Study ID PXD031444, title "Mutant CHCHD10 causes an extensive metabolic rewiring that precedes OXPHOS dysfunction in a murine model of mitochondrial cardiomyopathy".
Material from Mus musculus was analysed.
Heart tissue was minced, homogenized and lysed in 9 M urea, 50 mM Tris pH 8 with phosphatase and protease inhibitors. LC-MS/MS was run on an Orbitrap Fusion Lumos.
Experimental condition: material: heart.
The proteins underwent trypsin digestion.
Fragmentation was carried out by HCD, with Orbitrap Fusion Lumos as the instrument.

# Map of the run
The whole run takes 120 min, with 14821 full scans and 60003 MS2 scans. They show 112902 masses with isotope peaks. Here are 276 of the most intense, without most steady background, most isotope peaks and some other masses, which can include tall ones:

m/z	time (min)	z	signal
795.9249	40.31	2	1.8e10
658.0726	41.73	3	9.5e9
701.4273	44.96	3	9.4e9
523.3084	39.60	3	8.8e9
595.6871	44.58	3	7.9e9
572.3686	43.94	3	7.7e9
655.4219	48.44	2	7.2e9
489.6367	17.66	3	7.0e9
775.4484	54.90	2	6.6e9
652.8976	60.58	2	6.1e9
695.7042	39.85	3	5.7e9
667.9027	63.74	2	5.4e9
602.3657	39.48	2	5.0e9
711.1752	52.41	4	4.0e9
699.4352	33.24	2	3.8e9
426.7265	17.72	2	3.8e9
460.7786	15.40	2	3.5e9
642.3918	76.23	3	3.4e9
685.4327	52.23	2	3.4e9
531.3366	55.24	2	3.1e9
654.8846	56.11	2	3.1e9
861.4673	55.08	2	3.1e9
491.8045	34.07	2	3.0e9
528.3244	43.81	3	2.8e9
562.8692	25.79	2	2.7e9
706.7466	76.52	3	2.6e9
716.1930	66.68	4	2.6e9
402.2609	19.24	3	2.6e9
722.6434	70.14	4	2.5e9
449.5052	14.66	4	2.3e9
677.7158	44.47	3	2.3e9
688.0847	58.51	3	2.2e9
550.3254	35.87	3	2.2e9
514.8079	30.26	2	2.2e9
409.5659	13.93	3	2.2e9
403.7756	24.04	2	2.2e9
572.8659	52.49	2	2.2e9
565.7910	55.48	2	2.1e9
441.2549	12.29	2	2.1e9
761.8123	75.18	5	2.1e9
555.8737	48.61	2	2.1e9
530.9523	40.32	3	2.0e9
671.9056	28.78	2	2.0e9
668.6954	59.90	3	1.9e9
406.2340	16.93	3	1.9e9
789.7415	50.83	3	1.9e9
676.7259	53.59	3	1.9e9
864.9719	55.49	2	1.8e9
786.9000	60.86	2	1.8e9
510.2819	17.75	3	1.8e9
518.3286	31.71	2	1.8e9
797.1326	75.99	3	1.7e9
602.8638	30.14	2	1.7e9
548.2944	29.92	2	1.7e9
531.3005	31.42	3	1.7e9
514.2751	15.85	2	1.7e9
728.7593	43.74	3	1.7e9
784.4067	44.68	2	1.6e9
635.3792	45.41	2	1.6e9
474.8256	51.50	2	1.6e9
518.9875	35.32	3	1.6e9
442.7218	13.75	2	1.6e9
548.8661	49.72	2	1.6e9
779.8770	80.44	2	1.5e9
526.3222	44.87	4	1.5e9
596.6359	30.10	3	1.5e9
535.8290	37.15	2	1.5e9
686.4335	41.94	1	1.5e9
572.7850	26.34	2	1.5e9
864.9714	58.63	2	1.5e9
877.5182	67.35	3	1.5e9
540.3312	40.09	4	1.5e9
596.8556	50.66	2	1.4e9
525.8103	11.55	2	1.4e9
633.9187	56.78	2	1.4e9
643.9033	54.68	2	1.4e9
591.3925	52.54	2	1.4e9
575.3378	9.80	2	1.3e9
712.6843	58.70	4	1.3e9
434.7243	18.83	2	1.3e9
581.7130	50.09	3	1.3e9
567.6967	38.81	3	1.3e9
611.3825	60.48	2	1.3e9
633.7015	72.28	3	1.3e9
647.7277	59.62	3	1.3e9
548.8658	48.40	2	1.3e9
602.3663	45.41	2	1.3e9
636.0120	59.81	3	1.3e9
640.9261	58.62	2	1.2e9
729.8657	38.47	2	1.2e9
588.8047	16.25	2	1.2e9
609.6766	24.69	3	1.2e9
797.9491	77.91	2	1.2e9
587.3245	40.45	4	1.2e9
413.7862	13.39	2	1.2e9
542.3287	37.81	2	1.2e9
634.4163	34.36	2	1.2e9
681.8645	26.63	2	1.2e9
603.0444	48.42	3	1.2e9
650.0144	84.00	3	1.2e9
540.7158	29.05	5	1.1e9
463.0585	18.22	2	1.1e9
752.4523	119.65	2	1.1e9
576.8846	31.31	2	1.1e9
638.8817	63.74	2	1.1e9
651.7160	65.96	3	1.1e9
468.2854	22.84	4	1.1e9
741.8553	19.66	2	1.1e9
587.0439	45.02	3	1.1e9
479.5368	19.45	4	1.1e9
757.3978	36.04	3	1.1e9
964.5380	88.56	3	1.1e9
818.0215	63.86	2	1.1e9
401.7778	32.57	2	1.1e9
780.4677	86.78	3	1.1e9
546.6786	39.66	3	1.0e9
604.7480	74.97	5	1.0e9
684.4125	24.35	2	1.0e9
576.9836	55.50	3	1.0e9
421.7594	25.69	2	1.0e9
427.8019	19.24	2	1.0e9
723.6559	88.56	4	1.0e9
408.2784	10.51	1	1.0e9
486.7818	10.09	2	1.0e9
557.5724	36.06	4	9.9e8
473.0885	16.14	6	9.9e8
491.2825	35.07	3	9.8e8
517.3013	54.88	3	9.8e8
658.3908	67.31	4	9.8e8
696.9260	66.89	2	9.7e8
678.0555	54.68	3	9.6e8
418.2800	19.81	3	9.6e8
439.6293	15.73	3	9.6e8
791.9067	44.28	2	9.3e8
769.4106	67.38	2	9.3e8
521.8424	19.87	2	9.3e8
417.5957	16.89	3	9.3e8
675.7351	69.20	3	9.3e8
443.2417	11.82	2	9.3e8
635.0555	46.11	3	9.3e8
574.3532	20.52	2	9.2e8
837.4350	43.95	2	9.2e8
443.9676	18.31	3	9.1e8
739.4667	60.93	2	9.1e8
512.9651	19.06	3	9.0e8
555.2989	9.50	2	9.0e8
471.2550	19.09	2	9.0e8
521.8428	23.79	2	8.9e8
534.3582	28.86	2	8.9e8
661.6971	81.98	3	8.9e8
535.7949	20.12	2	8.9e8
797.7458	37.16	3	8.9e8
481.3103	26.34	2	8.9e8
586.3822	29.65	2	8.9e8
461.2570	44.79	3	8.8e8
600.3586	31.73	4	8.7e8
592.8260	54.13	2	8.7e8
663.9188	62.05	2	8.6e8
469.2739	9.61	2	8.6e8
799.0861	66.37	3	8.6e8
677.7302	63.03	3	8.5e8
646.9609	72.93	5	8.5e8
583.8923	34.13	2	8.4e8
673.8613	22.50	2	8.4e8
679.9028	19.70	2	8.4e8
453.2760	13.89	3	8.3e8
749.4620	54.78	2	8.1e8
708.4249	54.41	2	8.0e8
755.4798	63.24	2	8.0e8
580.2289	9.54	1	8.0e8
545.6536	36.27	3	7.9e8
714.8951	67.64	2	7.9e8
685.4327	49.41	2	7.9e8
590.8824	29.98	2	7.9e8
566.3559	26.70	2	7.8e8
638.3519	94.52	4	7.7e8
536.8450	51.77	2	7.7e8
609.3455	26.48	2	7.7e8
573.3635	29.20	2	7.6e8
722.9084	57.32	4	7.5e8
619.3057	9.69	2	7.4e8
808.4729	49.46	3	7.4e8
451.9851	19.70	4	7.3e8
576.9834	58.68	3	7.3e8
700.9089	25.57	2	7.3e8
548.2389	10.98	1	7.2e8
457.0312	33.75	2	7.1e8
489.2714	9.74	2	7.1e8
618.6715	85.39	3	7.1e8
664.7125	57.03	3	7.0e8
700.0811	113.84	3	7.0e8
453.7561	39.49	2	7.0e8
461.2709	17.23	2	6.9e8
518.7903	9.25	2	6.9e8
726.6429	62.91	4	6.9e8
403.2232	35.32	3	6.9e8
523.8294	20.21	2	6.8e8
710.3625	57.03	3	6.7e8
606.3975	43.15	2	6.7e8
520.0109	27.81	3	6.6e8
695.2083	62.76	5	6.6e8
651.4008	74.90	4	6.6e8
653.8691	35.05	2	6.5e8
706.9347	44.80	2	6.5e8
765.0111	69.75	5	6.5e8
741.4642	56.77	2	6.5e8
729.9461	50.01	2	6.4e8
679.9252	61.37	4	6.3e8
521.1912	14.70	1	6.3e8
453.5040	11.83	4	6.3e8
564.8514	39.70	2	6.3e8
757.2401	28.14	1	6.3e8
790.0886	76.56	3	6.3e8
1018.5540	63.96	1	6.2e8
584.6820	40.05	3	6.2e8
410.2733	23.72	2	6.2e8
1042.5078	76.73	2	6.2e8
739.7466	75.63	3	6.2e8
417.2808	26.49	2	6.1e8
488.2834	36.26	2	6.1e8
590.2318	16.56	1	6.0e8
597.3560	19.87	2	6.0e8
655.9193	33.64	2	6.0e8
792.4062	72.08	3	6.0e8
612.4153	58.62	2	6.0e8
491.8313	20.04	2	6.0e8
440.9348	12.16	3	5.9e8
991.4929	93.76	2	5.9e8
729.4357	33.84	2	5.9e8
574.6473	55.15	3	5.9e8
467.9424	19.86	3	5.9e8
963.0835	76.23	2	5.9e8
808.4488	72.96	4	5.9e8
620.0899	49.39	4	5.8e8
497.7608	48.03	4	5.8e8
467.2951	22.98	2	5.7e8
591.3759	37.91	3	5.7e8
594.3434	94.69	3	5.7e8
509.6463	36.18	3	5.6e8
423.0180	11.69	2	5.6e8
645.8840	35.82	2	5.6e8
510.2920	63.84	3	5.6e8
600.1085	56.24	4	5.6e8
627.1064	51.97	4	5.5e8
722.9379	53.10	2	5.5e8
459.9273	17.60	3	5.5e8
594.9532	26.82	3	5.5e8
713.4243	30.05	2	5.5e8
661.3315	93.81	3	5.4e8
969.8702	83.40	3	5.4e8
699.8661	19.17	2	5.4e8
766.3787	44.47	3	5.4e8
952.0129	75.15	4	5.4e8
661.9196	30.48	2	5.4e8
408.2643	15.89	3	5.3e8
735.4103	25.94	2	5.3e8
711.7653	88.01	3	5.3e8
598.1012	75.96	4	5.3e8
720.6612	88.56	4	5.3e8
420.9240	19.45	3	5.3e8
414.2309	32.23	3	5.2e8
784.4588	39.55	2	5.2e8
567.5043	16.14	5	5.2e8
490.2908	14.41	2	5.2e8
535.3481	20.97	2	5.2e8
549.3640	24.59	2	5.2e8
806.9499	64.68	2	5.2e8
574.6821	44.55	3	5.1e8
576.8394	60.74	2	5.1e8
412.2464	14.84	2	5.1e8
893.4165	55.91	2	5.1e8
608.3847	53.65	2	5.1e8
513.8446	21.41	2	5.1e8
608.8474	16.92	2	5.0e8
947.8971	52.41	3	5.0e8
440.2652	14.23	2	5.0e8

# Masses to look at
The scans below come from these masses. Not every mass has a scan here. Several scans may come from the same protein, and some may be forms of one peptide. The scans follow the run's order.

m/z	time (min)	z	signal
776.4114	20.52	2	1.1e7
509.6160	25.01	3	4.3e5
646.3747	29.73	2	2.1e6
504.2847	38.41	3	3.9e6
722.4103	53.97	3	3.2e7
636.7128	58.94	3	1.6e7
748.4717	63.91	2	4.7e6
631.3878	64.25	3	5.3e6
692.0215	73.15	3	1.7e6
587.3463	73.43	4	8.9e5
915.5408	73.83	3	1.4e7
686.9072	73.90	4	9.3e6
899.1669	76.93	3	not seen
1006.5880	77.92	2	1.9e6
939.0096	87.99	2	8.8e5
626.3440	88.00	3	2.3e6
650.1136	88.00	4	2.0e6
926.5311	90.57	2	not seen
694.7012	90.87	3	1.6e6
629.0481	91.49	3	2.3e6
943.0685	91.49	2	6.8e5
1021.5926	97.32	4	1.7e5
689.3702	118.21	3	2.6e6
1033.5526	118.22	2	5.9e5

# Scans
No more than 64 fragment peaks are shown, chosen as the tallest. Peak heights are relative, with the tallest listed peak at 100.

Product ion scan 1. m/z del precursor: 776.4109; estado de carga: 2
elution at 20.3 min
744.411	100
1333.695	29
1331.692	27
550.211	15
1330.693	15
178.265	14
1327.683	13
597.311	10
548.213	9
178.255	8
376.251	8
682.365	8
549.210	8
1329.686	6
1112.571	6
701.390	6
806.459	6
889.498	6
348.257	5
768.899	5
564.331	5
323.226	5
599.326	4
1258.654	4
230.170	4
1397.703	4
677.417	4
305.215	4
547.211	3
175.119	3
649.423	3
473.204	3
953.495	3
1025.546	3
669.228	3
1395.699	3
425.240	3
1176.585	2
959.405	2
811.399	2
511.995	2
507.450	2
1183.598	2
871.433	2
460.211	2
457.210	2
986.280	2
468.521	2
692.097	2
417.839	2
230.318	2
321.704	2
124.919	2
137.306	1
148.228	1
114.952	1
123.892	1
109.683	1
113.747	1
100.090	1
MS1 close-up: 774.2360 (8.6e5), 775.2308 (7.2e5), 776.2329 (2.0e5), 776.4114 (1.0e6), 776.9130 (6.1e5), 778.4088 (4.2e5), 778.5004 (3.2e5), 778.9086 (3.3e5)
Best hit: [TMTpro]-ASTIEM[Oxidation]PQQAR, probability 0.90
From: Phospholamban (Pln, P61014)
Assignments:
175.119 → y1
305.215 → cleaved tag
348.257 → a1
376.251 → b1
564.331 → b3
599.326 → y5
649.423 → a4
677.417 → b4
682.365 → y6-64
744.411 → prec-64(2+)
806.459 → b5
889.498 → b6-64
953.495 → b6
1112.571 → y10-64

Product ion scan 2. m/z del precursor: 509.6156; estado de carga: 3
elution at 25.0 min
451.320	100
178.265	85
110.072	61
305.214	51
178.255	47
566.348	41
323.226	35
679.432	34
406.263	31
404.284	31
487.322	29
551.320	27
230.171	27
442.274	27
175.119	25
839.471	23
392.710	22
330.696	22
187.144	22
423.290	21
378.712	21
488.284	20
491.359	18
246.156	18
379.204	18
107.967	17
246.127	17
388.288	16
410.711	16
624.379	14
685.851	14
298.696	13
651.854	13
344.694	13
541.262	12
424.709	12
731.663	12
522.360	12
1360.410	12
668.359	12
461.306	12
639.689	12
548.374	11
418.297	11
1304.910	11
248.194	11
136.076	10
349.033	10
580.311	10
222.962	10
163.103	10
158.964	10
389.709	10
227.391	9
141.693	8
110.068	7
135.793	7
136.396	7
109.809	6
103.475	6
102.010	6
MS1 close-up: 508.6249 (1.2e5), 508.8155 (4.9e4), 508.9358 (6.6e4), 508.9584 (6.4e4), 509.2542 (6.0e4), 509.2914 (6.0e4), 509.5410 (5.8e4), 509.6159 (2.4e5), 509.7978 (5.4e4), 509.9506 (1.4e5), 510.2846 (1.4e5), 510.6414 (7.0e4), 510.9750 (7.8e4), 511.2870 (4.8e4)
Best hit: [TMTpro]-VM[Oxidation]HC[Carbamidomethyl]LDK[TMTpro], probability 0.99
From: Cullin-3 (Cul3, Q9JLV5)
Assignments:
110.072 → immonium H
305.214 → cleaved tag
344.694 → b3(2+)
404.284 → b1
424.709 → b4(2+)
451.320 → y1
487.322 → b2-64
488.284 → prec-64(3+)
551.320 → b2
566.348 → y2
624.379 → b3-64
679.432 → y3
839.471 → y4

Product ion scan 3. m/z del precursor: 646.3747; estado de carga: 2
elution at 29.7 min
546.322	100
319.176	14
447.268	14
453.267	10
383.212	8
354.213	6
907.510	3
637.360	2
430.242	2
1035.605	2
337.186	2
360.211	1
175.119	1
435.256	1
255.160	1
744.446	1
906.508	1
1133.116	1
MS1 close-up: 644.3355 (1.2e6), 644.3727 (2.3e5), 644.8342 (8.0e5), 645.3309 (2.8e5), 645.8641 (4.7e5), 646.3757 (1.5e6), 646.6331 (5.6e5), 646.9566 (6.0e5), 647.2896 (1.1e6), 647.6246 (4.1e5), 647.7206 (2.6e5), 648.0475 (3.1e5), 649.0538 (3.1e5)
Best hit: no confident match

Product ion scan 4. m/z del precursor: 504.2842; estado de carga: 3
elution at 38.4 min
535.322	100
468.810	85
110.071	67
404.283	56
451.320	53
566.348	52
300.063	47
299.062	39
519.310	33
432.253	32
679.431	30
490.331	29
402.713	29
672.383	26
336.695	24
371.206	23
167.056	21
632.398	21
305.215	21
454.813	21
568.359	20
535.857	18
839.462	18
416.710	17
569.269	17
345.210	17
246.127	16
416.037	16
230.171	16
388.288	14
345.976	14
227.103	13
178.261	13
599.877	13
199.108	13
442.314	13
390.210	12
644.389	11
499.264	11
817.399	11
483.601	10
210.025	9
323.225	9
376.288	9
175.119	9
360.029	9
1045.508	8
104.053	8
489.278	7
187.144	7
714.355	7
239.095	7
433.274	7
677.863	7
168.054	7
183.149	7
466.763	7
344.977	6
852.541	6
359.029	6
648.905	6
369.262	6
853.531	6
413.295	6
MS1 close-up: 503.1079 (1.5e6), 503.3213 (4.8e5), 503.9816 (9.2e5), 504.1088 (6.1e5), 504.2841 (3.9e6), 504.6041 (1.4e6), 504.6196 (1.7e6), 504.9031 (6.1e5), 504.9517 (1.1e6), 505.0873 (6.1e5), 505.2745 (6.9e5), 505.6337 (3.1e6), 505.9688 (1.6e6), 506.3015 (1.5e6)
Compared with scan 2, the neutral mass is about 15.99 Da lighter. Shared peaks include scan 2's b1, y1, y2, y3 and y4. Shifted by that mass, divided by the ion's charge: scan 2's b2 to 535.322, b3(2+) to 336.695, b4(2+) to 416.710.
Best hit: [TMTpro]-VMHC[Carbamidomethyl]LDK[TMTpro], probability 0.99
From: Cullin-3 (Cul3, Q9JLV5)
Assignments:
104.053 → immonium M
110.071 → immonium H
305.215 → cleaved tag
336.695 → b3(2+)
376.288 → a1
404.283 → b1
416.710 → b4(2+)
451.320 → y1
535.322 → b2
566.348 → y2
644.389 → a3
672.383 → b3
679.431 → y3
839.462 → y4

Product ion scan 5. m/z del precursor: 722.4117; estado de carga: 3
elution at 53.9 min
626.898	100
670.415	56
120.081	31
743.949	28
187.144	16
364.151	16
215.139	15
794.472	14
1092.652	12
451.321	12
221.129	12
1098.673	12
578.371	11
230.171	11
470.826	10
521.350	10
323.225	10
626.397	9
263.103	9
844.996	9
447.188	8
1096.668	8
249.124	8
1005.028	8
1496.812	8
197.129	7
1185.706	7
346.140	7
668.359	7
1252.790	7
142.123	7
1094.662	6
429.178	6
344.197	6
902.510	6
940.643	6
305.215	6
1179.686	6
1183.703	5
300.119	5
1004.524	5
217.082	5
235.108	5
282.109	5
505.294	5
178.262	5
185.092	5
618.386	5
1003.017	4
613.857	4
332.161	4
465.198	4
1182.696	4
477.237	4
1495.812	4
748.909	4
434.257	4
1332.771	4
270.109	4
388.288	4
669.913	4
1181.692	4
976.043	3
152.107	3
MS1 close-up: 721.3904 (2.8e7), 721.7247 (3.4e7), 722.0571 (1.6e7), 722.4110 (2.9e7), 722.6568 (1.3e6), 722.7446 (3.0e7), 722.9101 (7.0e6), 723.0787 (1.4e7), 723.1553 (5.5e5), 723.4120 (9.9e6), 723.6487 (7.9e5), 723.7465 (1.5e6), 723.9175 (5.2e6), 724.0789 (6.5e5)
Best hit: LTFDTTFSPNTGK[TMTpro]K[TMTpro], probability 0.99
From: Non-selective voltage-gated ion channel VDAC2 (Vdac2, Q60930)
Assignments:
120.081 → immonium F
185.092 → int SP
187.144 → a2
197.129 → b2-18
215.139 → b2
217.082 → int DT
221.129 → int TF-28
235.108 → int FS
249.124 → int TF
263.103 → int FD
305.215 → cleaved tag
332.161 → int FSP
344.197 → b3-18
346.140 → int TFD-18
364.151 → int TFD
451.321 → y1
465.198 → int TFDT
470.826 → y3(2+)
477.237 → b4
521.350 → y4(2+)
578.371 → y5(2+)
618.386 → y6-17(2+)
626.898 → y6(2+)
670.415 → y7(2+)
743.949 → y8(2+)
794.472 → y9(2+)
844.996 → y10(2+)
902.510 → y11(2+)
940.643 → y3
976.043 → y12(2+)
1252.790 → y6

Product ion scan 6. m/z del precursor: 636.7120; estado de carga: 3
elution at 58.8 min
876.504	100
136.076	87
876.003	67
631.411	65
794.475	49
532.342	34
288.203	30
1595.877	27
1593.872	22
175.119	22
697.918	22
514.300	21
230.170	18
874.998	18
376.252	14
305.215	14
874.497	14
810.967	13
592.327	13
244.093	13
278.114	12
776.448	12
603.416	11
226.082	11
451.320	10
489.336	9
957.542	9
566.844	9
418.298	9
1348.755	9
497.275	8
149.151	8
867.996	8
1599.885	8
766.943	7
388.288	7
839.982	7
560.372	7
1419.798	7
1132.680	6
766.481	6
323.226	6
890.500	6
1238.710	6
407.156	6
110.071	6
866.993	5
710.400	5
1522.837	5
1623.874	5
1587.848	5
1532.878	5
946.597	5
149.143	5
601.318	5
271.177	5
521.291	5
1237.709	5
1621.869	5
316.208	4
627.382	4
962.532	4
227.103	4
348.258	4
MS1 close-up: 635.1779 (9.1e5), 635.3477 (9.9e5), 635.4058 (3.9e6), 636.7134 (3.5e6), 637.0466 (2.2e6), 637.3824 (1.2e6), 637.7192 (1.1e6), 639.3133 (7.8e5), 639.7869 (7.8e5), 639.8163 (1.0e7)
Best hit: [TMTpro]-ALASEWK[TMTpro]PEIR, probability 0.99
From: Neural cell adhesion molecule 1 (Ncam1, P13595)
Assignments:
175.119 → y1
271.177 → y2-17
288.203 → y2
305.215 → cleaved tag
348.258 → a1
376.252 → b1
489.336 → b2
497.275 → y4-17
514.300 → y4
560.372 → b3
566.844 → y6(2+)
697.918 → b7(2+)
710.400 → y9(2+)
766.943 → y10(2+)
776.448 → b5
810.967 → b9(2+)
946.597 → y5
962.532 → b6
1132.680 → y6
1348.755 → y8
1419.798 → y9
1532.878 → y10

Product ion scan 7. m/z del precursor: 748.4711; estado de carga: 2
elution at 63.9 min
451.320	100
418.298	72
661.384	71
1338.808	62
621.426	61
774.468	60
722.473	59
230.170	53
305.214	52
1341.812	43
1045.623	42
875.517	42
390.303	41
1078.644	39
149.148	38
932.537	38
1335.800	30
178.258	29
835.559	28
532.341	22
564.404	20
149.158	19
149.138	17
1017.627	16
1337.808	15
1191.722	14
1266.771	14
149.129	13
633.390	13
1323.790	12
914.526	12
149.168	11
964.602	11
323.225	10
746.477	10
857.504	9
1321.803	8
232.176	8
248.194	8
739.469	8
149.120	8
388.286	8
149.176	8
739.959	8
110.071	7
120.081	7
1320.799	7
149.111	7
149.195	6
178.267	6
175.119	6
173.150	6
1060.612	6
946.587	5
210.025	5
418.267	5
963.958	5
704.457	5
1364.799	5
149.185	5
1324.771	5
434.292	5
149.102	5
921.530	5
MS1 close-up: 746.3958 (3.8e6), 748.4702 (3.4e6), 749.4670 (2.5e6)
Best hit: [TMTpro]-INELTGIK[TMTpro], probability 0.99
From: 26S proteasome regulatory subunit 7 (Psmc2, P46471)
Assignments:
305.214 → cleaved tag
390.303 → a1
418.298 → b1
434.292 → y1-17
451.320 → y1
532.341 → b2
564.404 → y2
621.426 → y3
633.390 → a3
661.384 → b3
704.457 → y4-18
722.473 → y4
739.469 → prec-18(2+)
739.959 → prec-17(2+)
746.477 → a4
774.468 → b4
835.559 → y5
857.504 → b5-18
875.517 → b5
914.526 → b6-18
932.537 → b6
946.587 → y6-18
964.602 → y6
1017.627 → a7
1045.623 → b7
1078.644 → y7

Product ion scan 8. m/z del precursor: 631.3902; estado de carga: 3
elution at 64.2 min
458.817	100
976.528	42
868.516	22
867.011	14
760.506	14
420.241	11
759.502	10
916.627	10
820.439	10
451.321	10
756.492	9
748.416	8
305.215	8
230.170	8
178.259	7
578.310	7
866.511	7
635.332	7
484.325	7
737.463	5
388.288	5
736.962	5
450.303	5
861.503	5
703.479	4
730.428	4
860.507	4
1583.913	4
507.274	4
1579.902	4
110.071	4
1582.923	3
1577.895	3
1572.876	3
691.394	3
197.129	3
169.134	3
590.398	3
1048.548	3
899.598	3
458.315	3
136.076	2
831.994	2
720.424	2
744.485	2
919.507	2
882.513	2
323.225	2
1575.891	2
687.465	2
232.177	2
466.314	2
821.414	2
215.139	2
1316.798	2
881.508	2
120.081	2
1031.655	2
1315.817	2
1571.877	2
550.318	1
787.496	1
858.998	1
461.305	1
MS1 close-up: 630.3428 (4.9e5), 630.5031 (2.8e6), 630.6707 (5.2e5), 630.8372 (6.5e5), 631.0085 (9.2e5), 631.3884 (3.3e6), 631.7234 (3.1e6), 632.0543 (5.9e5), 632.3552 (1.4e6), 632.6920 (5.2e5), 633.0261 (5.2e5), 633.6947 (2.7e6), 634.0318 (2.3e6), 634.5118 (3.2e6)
Best hit: [TMTpro]-DSAGLLDPVLRK[TMTpro], probability 0.99
From: Large ribosomal subunit protein uL4m (Mrpl4, Q9DCU6)
Assignments:
169.134 → int PV-28
197.129 → int PV
305.215 → cleaved tag
420.241 → b1
450.303 → y5-17(2+)
451.321 → y1
458.817 → y5(2+)
466.314 → int PVLR
507.274 → b2
550.318 → a3
578.310 → b3
590.398 → y2-17
635.332 → b4
703.479 → y3-17
720.424 → a5
736.962 → y11(2+)
737.463 → y11(2+) M+1
748.416 → b5
861.503 → b6
899.598 → y5-17
916.627 → y5
976.528 → b7
1031.655 → y6

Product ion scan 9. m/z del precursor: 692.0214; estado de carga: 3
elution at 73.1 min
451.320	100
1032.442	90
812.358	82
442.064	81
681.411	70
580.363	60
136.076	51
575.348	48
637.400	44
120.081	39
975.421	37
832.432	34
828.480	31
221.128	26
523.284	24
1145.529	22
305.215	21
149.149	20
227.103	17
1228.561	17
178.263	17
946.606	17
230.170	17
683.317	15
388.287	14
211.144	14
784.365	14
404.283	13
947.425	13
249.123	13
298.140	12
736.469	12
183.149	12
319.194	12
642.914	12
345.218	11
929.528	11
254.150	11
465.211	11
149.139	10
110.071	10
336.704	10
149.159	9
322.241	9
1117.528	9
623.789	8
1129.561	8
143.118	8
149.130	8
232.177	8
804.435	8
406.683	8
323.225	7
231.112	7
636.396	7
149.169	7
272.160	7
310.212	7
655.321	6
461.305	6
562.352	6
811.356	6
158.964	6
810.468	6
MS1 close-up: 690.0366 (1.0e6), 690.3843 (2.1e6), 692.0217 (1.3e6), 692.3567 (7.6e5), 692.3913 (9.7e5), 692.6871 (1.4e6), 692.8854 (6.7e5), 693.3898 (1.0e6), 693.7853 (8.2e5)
Best hit: [TMTpro]-W[Dioxidation]C[Carbamidomethyl]EYGLTFTEK[TMTpro], probability 0.90
From: Non-selective voltage-gated ion channel VDAC2 (Vdac2, Q60930)
Assignments:
120.081 → immonium F
136.076 → immonium Y
221.128 → int TF-28
231.112 → int TF-18
249.123 → int TF
254.150 → int GLT-18
272.160 → int GLT
305.215 → cleaved tag
451.320 → y1
523.284 → b1
562.352 → y2-18
580.363 → y2
655.321 → a2
681.411 → y3
683.317 → b2
784.365 → a3
810.468 → y4-18
812.358 → b3
828.480 → y4
929.528 → y5
947.425 → a4
975.421 → b4
1032.442 → b5
1117.528 → a6
1145.529 → b6
1228.561 → b7-18

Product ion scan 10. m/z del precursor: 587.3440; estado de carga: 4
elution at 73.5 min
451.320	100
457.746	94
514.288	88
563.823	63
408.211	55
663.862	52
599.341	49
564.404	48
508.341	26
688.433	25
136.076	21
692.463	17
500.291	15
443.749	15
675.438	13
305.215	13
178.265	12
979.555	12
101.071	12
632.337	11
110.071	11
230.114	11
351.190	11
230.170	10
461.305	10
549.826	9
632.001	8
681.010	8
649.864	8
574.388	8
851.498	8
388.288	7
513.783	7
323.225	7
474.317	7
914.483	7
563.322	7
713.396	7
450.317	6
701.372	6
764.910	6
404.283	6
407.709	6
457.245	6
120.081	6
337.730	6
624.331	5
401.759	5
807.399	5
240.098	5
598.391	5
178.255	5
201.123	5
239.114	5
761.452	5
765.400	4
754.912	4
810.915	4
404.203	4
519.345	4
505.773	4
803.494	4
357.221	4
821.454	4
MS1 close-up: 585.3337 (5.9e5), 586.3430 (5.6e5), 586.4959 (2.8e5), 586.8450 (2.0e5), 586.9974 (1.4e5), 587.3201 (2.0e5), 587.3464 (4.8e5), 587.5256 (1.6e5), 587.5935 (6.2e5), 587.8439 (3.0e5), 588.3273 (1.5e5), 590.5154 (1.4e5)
Best hit: [TMTpro]-MQHNVLVAEVTQQLK[TMTpro], probability 0.99
From: Cullin-3 (Cul3, Q9JLV5)
Assignments:
101.071 → immonium Q
110.071 → immonium H
201.123 → int VT
230.114 → int TQ
305.215 → cleaved tag
351.190 → b3(2+)
408.211 → b4(2+)
451.320 → y1
457.746 → b5(2+)
505.773 → b6-17(2+)
514.288 → b6(2+)
563.823 → b7(2+)
564.404 → y2
599.341 → b8(2+)
663.862 → b9(2+)
675.438 → y3-17
692.463 → y3
701.372 → b3
713.396 → b10(2+)
754.912 → b11-18(2+)
803.494 → y4-17
914.483 → b5

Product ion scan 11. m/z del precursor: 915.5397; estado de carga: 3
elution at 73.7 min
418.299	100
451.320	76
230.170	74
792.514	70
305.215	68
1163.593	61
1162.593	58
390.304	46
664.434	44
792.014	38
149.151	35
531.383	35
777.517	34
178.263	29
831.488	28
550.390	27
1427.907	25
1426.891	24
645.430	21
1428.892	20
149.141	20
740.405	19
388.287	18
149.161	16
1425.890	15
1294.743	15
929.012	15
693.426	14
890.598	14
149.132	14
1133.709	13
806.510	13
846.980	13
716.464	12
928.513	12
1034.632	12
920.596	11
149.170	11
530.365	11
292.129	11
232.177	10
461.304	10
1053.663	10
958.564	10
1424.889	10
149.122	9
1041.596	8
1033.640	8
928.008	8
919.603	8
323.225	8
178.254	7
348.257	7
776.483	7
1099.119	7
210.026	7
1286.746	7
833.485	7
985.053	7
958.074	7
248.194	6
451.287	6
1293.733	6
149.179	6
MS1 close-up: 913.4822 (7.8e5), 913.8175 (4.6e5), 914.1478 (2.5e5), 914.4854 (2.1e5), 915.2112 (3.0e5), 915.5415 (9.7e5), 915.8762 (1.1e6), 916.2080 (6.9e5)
Best hit: [TMTpro]-IINADSEDPK[TMTpro]YIINVK[TMTpro], probability 0.99
From: 26S proteasome regulatory subunit 7 (Psmc2, P46471)
Assignments:
305.215 → cleaved tag
390.304 → a1
418.299 → b1
451.320 → y1
530.365 → int PK[TMTpro]
531.383 → b2
550.390 → y2
645.430 → b3
664.434 → y3
693.426 → int PK[TMTpro]Y
716.464 → b4
777.517 → y4
792.014 → y8(2+)
792.514 → y8(2+) M+1
806.510 → int PK[TMTpro]YI
831.488 → b5
890.598 → y5
928.008 → b11(2+)
928.513 → b11(2+) M+1
929.012 → b11(2+) M+2
1033.640 → int PK[TMTpro]YIIN
1041.596 → y13-18(2+)
1053.663 → y6
1162.593 → b8
1163.593 → b8 M+1

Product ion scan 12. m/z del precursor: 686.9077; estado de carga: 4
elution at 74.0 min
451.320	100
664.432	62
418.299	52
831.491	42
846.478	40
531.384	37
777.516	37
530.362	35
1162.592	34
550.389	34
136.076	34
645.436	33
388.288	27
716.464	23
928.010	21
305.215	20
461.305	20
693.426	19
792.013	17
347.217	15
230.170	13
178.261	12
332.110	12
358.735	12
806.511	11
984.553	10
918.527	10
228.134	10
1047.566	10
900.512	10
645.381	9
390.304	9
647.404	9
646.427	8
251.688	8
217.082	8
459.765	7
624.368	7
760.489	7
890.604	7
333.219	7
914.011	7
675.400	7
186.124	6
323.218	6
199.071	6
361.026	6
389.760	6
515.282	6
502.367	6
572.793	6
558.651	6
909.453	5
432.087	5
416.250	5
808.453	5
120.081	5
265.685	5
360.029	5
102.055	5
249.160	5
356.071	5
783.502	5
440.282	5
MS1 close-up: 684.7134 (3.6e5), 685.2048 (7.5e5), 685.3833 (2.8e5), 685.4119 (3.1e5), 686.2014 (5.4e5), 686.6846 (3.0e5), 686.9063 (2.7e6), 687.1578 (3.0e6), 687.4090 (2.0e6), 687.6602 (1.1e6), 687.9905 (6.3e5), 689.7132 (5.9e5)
Same neutral mass as scan 11, in a different charge state and at about the same time. The peaks in common include scan 11's b8, b11(2+), y1, y2, y3, y4, y5 and y8(2+).
Best hit: [TMTpro]-IINADSEDPK[TMTpro]YIINVK[TMTpro], probability 0.99
From: 26S proteasome regulatory subunit 7 (Psmc2, P46471)
Assignments:
102.055 → immonium E
136.076 → immonium Y
199.071 → int SE-18
217.082 → int SE
228.134 → int IN
305.215 → cleaved tag
332.110 → int DSE
390.304 → a1
418.299 → b1
451.320 → y1
502.367 → int PK[TMTpro]-28
530.362 → int PK[TMTpro]
531.384 → b2
550.389 → y2
647.404 → y3-17
664.432 → y3
693.426 → int PK[TMTpro]Y
716.464 → b4
760.489 → y4-17
777.516 → y4
783.502 → y8-17(2+)
792.013 → y8(2+)
806.511 → int PK[TMTpro]YI
808.453 → int DPK[TMTpro]Y
831.491 → b5
846.478 → b10(2+)
890.604 → y5
900.512 → b6-18
918.527 → b6
928.010 → b11(2+)
984.553 → b12(2+)
1047.566 → b7
1162.592 → b8

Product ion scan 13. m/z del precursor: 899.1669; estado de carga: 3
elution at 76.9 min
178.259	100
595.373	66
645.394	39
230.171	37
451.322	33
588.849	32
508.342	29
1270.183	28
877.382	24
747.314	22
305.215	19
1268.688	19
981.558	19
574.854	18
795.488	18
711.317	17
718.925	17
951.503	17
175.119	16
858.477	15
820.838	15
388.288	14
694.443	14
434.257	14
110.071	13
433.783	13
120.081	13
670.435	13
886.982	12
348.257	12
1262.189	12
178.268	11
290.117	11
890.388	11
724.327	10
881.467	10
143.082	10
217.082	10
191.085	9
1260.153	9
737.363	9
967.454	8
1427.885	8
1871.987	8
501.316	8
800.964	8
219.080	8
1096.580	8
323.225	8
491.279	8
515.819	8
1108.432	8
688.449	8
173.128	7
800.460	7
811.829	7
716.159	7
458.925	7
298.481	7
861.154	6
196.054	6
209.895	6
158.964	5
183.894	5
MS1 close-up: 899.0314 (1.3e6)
Best hit: [TMTpro]-EK[TMTpro]YFLFYDGETVSGK[TMTpro], probability 0.99
From: Vacuolar protein sorting-associated protein 26B (Vps26b, Q8C0E2)
Assignments:
120.081 → immonium F
305.215 → cleaved tag
433.783 → b2(2+)
434.257 → b1
451.322 → y1
491.279 → y7(2+)
508.342 → y2
588.849 → b4(2+)
595.373 → y3
645.394 → b5(2+)
694.443 → y4
718.925 → b6(2+)
795.488 → y5
800.460 → b7(2+)
800.964 → b7(2+) M+1
981.558 → y7
1096.580 → y8

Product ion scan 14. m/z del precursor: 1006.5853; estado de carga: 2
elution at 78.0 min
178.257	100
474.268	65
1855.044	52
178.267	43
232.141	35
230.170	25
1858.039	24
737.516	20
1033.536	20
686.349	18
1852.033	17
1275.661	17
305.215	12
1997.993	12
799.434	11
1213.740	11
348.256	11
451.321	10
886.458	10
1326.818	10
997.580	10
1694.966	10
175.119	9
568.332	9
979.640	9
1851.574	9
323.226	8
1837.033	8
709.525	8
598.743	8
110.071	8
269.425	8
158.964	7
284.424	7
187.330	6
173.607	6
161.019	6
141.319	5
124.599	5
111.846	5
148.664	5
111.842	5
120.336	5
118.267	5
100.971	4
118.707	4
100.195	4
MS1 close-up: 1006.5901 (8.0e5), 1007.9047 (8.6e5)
Best hit: [TMTpro]-K[TMTpro]IEFSLPDLEGR, probability 0.99
From: 26S proteasome regulatory subunit 7 (Psmc2, P46471)
Assignments:
175.119 → y1
232.141 → y2
305.215 → cleaved tag
474.268 → y4
686.349 → y6
709.525 → a1
737.516 → b1
799.434 → y7
886.458 → y8
979.640 → b3
997.580 → prec-18(2+)
1033.536 → y9
1213.740 → b5
1275.661 → y11
1326.818 → b6

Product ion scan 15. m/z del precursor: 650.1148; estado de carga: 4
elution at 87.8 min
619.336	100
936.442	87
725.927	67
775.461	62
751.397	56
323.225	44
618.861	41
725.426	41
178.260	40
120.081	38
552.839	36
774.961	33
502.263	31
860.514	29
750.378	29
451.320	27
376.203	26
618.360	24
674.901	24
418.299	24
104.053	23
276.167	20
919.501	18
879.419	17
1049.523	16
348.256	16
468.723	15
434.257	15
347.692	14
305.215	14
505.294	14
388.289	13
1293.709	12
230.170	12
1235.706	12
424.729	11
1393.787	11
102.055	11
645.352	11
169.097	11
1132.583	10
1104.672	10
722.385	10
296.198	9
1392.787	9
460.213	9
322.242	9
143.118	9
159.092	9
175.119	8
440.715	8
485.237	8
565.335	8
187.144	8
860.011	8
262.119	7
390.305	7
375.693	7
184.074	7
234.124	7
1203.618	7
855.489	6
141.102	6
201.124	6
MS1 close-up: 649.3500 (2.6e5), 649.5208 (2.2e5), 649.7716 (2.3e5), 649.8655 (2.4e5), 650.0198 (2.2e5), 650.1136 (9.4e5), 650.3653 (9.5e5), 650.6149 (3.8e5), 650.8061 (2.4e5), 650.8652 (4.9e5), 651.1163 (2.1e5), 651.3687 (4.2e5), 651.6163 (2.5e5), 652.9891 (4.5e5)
Best hit: [TMTpro]-EANMEGIVTIMGLK[TMTpro]PETR, probability 0.99
From: Neural cell adhesion molecule 1 (Ncam1, P13595)
Assignments:
102.055 → immonium E
104.053 → immonium M
175.119 → y1
201.124 → int VT
276.167 → y2
305.215 → cleaved tag
434.257 → b1
485.237 → y4-17
502.263 → y4
505.294 → b2
552.839 → y7(2+)
618.360 → y8(2+)
619.336 → b3
674.901 → y9(2+)
722.385 → a4
725.426 → y10(2+)
725.927 → y10(2+) M+1
750.378 → b4
774.961 → y11(2+)
775.461 → y11(2+) M+1
860.011 → y13(2+)
879.419 → b5
936.442 → b6
1049.523 → b7
1104.672 → y7
1235.706 → y8

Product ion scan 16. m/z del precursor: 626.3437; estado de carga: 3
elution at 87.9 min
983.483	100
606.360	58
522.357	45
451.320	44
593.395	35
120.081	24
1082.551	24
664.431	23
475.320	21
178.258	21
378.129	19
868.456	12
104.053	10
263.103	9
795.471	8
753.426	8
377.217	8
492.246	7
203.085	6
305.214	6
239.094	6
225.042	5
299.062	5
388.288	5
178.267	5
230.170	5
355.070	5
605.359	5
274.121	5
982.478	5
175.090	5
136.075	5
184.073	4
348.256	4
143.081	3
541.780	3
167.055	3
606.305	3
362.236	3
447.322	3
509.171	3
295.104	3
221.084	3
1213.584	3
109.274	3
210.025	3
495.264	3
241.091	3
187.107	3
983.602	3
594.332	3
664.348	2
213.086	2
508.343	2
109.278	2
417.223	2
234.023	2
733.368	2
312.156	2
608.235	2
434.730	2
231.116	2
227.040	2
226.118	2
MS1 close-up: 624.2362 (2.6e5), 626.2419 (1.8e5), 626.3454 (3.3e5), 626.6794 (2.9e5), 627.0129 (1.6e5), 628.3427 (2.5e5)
Best hit: [TMTpro]-GLMFDDVMAAAK[TMTpro], probability 0.99
From: T-complex protein 11-like protein 2 (Tcp11l2, Q8K1H7)
Assignments:
104.053 → immonium M
120.081 → immonium F
143.081 → int AA
175.090 → int MA-28
203.085 → int MA
231.116 → int VM
263.103 → int FD
274.121 → int MAA
305.214 → cleaved tag
362.236 → b1
378.129 → int FDD
447.322 → a2
451.320 → y1
475.320 → b2
509.171 → int MFDD
522.357 → y2
593.395 → y3
606.360 → b3
664.431 → y4
753.426 → b4
795.471 → y5
868.456 → b5
983.483 → b6
1082.551 → b7
1213.584 → b8

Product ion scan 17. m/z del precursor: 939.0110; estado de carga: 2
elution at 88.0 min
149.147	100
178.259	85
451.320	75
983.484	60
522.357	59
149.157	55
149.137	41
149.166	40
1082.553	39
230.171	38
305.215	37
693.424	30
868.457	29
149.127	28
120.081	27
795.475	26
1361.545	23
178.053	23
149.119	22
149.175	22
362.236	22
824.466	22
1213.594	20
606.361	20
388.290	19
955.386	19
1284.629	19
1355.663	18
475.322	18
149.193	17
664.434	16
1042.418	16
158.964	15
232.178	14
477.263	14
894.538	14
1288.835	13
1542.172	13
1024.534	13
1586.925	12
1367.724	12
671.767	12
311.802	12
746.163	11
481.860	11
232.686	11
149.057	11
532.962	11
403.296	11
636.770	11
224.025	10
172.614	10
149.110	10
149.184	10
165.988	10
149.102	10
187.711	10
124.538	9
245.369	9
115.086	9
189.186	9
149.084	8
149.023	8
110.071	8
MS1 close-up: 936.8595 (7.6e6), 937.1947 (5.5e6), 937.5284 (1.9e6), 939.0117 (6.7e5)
Same neutral mass as scan 16, in a different charge state and at about the same time. The peaks in common include that scan's b5, b6, b7, b8, y1, y2, y4 and y5.
Best hit: [TMTpro]-GLMFDDVMAAAK[TMTpro], probability 0.99
From: T-complex protein 11-like protein 2 (Tcp11l2, Q8K1H7)
Assignments:
120.081 → immonium F
305.215 → cleaved tag
362.236 → b1
451.320 → y1
475.322 → b2
522.357 → y2
606.361 → b3
664.434 → y4
795.475 → y5
868.457 → b5
894.538 → y6
983.484 → b6
1082.553 → b7
1213.594 → b8
1284.629 → b9
1355.663 → b10

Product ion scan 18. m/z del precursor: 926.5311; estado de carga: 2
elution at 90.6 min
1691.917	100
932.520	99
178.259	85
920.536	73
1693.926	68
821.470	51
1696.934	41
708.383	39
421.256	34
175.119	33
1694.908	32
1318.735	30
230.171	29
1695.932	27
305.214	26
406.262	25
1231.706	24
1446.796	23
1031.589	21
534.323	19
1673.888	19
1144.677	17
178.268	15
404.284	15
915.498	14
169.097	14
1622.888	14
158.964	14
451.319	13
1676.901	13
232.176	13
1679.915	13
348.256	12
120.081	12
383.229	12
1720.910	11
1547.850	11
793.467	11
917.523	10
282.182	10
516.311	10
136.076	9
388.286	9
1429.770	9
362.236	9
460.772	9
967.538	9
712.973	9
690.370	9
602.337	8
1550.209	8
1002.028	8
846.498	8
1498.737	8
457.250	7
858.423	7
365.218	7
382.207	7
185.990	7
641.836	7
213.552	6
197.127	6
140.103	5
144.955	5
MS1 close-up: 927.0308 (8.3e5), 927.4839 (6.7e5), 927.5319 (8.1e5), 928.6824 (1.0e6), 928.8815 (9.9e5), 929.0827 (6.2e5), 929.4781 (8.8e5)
Best hit: [TMTpro]-TQSSLVPALTEFVR, probability 0.99
From: Protein CutA (Cuta, Q9CQ89)
Assignments:
120.081 → immonium F
169.097 → int PA
175.119 → y1
197.127 → int VP
282.182 → int PAL
305.214 → cleaved tag
383.229 → int PALT
406.262 → b1
421.256 → y3
516.311 → b2-18
534.323 → b2
690.370 → b4-18
708.383 → b4
821.470 → b5
915.498 → y8-17
917.523 → prec-18(2+)
920.536 → b6
932.520 → y8
1031.589 → y9
1144.677 → y10
1231.706 → y11
1318.735 → y12
1429.770 → y13-17
1446.796 → y13

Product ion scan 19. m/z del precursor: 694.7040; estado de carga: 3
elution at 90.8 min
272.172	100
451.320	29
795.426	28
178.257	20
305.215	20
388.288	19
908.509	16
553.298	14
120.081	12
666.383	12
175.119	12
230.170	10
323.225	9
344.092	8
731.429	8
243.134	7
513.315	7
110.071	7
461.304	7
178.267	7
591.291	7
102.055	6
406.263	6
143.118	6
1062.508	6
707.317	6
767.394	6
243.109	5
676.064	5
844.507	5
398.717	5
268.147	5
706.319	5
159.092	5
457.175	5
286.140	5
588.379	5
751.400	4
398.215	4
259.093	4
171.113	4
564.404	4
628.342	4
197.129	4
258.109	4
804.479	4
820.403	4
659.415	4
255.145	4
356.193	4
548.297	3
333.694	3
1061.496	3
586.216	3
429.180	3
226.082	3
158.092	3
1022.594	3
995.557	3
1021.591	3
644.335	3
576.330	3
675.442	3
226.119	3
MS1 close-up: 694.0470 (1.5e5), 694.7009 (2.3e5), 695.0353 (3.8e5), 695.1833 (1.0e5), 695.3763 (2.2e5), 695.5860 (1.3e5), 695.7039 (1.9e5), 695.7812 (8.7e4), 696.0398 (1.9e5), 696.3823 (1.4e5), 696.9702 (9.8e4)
Best hit: [TMTpro]-TM[Oxidation]LELINQLDGFDPR, probability 0.99
From: 26S proteasome regulatory subunit 7 (Psmc2, P46471)
Assignments:
102.055 → immonium E
120.081 → immonium F
158.092 → y1-17
175.119 → y1
243.109 → int NQ
243.134 → int LE
255.145 → y2-17
272.172 → y2
286.140 → int LDG
305.215 → cleaved tag
356.193 → int INQ
406.263 → b1
553.298 → b2
591.291 → y5
644.335 → y11(2+)
666.383 → b3
706.319 → y6
731.429 → b4-64
795.426 → b4
844.507 → b5-64
908.509 → b5
1021.591 → b6
1022.594 → b6 M+1
1061.496 → y9

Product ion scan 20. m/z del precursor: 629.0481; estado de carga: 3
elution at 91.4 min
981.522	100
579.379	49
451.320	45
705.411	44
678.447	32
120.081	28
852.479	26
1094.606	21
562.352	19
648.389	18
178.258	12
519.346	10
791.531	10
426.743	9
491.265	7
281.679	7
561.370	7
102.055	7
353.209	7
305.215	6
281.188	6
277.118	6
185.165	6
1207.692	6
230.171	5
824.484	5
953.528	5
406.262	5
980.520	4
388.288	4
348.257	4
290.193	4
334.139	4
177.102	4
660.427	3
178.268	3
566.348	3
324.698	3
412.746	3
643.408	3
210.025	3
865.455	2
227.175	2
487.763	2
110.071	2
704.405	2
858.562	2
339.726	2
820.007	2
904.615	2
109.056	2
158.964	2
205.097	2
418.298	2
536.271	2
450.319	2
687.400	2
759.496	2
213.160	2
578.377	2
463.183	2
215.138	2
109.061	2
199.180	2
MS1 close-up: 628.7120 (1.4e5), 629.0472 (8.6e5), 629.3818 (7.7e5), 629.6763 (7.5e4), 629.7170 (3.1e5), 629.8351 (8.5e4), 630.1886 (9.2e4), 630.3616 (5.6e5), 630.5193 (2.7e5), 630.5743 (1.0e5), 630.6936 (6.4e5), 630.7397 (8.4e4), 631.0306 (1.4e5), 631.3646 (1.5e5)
Best hit: [TMTpro]-TIEGFEILVQK[TMTpro], probability 0.99
From: Myotubularin (Mtm1, Q9Z2C5)
Assignments:
102.055 → immonium E
120.081 → immonium F
177.102 → int GF-28
185.165 → int LV-28
199.180 → int IL-28
205.097 → int GF
213.160 → int LV
227.175 → int IL
277.118 → int FE
281.679 → y2-17(2+)
290.193 → y2(2+)
305.215 → cleaved tag
334.139 → int EGF
339.726 → y3(2+)
406.262 → b1
451.320 → y1
463.183 → int EGFE
519.346 → b2
561.370 → y2-18
562.352 → y2-17
579.379 → y2
648.389 → b3
678.447 → y3
687.400 → b4-18
705.411 → b4
791.531 → y4
824.484 → a5
852.479 → b5
904.615 → y5
953.528 → a6
981.522 → b6
1094.606 → b7
1207.692 → b8

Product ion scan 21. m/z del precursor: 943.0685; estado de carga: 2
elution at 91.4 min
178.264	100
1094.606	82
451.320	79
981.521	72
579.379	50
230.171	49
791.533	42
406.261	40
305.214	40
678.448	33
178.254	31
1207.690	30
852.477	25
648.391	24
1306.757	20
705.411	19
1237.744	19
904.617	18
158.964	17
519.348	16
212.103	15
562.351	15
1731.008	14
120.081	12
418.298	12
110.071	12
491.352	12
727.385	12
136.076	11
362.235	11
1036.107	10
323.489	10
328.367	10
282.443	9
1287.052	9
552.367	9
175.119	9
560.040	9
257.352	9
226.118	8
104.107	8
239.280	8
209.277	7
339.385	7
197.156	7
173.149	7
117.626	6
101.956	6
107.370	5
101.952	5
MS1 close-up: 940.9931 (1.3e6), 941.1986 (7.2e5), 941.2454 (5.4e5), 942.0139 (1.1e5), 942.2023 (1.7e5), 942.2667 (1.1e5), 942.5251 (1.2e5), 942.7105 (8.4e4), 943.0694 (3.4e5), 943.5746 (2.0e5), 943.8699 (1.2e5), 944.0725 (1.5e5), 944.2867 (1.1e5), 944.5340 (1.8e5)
The same neutral mass as scan 20, at another charge and at about the same time. Recurring here: scan 20's b6, b7, b8, y1, y2, y3, y4 and y5.
Best hit: [TMTpro]-TIEGFEILVQK[TMTpro], probability 0.99
From: Myotubularin (Mtm1, Q9Z2C5)
Assignments:
120.081 → immonium F
305.214 → cleaved tag
406.261 → b1
451.320 → y1
491.352 → a2
519.348 → b2
562.351 → y2-17
579.379 → y2
648.391 → b3
678.448 → y3
705.411 → b4
791.533 → y4
852.477 → b5
904.617 → y5
981.521 → b6
1094.606 → b7
1207.690 → b8
1237.744 → y8
1306.757 → b9

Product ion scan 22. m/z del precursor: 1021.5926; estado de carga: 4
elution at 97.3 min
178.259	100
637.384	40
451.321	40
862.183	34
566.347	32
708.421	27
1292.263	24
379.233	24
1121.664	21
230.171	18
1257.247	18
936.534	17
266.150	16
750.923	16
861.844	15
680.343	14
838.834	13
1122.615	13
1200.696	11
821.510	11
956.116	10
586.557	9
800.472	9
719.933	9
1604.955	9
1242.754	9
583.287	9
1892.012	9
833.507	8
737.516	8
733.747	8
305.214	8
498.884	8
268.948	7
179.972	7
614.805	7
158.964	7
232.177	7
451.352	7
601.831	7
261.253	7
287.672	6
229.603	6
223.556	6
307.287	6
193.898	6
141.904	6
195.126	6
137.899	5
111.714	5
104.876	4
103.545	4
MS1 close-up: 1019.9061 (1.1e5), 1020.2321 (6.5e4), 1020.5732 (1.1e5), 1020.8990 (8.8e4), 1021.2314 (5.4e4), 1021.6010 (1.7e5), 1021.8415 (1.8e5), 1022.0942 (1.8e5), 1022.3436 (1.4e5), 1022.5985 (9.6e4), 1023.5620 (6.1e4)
Best hit: [TMTpro]-K[TMTpro]INELTGIK[TMTpro]ESDTGLAPPALWDLAADK[TMTpro], probability 0.90
From: 26S proteasome regulatory subunit 7 (Psmc2, P46471)
Assignments:
266.150 → int APP
305.214 → cleaved tag
379.233 → int LAPP
451.321 → y1
566.347 → y2
583.287 → int PALWD
637.384 → y3
680.343 → int PPALWD
708.421 → y4
737.516 → b1
750.923 → y11(2+)
800.472 → b14(3+)
821.510 → y5
861.844 → b16(3+)
862.183 → b16(3+) M+1
936.534 → y6
1122.615 → y7
1292.263 → b16(2+)

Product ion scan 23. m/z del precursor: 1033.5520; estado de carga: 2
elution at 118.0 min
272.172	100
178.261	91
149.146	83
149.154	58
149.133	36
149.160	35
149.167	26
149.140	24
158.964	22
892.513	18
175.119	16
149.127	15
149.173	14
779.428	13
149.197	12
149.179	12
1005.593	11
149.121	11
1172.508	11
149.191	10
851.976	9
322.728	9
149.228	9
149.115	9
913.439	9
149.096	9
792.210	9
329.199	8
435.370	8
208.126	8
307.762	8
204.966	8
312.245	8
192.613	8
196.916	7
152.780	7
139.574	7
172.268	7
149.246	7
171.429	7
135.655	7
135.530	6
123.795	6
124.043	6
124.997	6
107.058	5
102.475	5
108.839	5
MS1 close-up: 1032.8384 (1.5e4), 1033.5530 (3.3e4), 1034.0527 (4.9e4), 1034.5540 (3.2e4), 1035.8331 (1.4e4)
Compared with scan 19, the neutral mass is about 16.00 Da lighter. The peaks in common include that scan's y1 and y2. Shifted by that mass: that scan's b4 to 779.428, b5 to 892.513, b6 to 1005.593.
Best hit: [TMTpro]-TMLELINQLDGFDPR, probability 0.90
From: 26S proteasome regulatory subunit 7 (Psmc2, P46471)
Assignments:
175.119 → y1
272.172 → y2
779.428 → b4
892.513 → b5
1005.593 → b6

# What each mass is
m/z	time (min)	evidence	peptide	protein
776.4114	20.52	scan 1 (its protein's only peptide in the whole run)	[TMTpro]-ASTIEM[Oxidation]PQQAR	Pln (rests on one peptide)
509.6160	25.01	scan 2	[TMTpro]-VM[Oxidation]HC[Carbamidomethyl]LDK[TMTpro]	Cul3
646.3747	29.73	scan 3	not assigned	-
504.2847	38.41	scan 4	[TMTpro]-VMHC[Carbamidomethyl]LDK[TMTpro]	Cul3
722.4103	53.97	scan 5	LTFDTTFSPNTGK[TMTpro]K[TMTpro]	Vdac2
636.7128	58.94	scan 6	[TMTpro]-ALASEWK[TMTpro]PEIR	Ncam1
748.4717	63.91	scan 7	[TMTpro]-INELTGIK[TMTpro]	Psmc2
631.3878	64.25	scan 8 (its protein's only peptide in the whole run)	[TMTpro]-DSAGLLDPVLRK[TMTpro]	Mrpl4 (rests on one peptide)
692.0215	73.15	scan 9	[TMTpro]-W[Dioxidation]C[Carbamidomethyl]EYGLTFTEK[TMTpro]	Vdac2
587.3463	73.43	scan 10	[TMTpro]-MQHNVLVAEVTQQLK[TMTpro]	Cul3
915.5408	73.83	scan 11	[TMTpro]-IINADSEDPK[TMTpro]YIINVK[TMTpro]	Psmc2
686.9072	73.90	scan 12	[TMTpro]-IINADSEDPK[TMTpro]YIINVK[TMTpro]	Psmc2
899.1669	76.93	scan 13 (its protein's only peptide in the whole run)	[TMTpro]-EK[TMTpro]YFLFYDGETVSGK[TMTpro]	Vps26b (rests on one peptide)
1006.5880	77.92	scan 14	[TMTpro]-K[TMTpro]IEFSLPDLEGR	Psmc2
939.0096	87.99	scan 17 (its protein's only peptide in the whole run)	[TMTpro]-GLMFDDVMAAAK[TMTpro]	Tcp11l2 (rests on one peptide)
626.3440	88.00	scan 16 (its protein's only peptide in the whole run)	[TMTpro]-GLMFDDVMAAAK[TMTpro]	Tcp11l2 (rests on one peptide)
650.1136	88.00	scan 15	[TMTpro]-EANMEGIVTIMGLK[TMTpro]PETR	Ncam1
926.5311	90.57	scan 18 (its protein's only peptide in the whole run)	[TMTpro]-TQSSLVPALTEFVR	Cuta (rests on one peptide)
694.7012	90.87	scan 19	[TMTpro]-TM[Oxidation]LELINQLDGFDPR	Psmc2
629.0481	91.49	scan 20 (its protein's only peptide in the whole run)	[TMTpro]-TIEGFEILVQK[TMTpro]	Mtm1 (rests on one peptide)
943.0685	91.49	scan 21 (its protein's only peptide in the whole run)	[TMTpro]-TIEGFEILVQK[TMTpro]	Mtm1 (rests on one peptide)
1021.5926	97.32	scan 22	[TMTpro]-K[TMTpro]INELTGIK[TMTpro]ESDTGLAPPALWDLAADK[TMTpro]	Psmc2
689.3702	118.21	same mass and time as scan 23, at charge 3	[TMTpro]-TMLELINQLDGFDPR	Psmc2
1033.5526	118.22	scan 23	[TMTpro]-TMLELINQLDGFDPR	Psmc2

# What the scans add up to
- Scans 2, 4 and 10: 2 peptides of Cullin-3 (Cul3, Q9JLV5). These scans cover residues 248-254 and 717-731 of its 768 residues.
- Scans 5 and 9: 2 peptides of Non-selective voltage-gated ion channel VDAC2 (Vdac2, Q60930). These scans cover residues 76-86 and 109-122 of its 295 residues.
- Scans 6 and 15: 2 peptides of Neural cell adhesion molecule 1 (Ncam1, P13595). These scans cover residues 555-572 and 641-651 of its 1115 residues.
- Scans 7, 11, 12, 14, 19, 22 and 23: 5 peptides of 26S proteasome regulatory subunit 7 (Psmc2, P46471). These scans cover residues 58-84, 101-116, 298-312 and 340-351 of its 433 residues.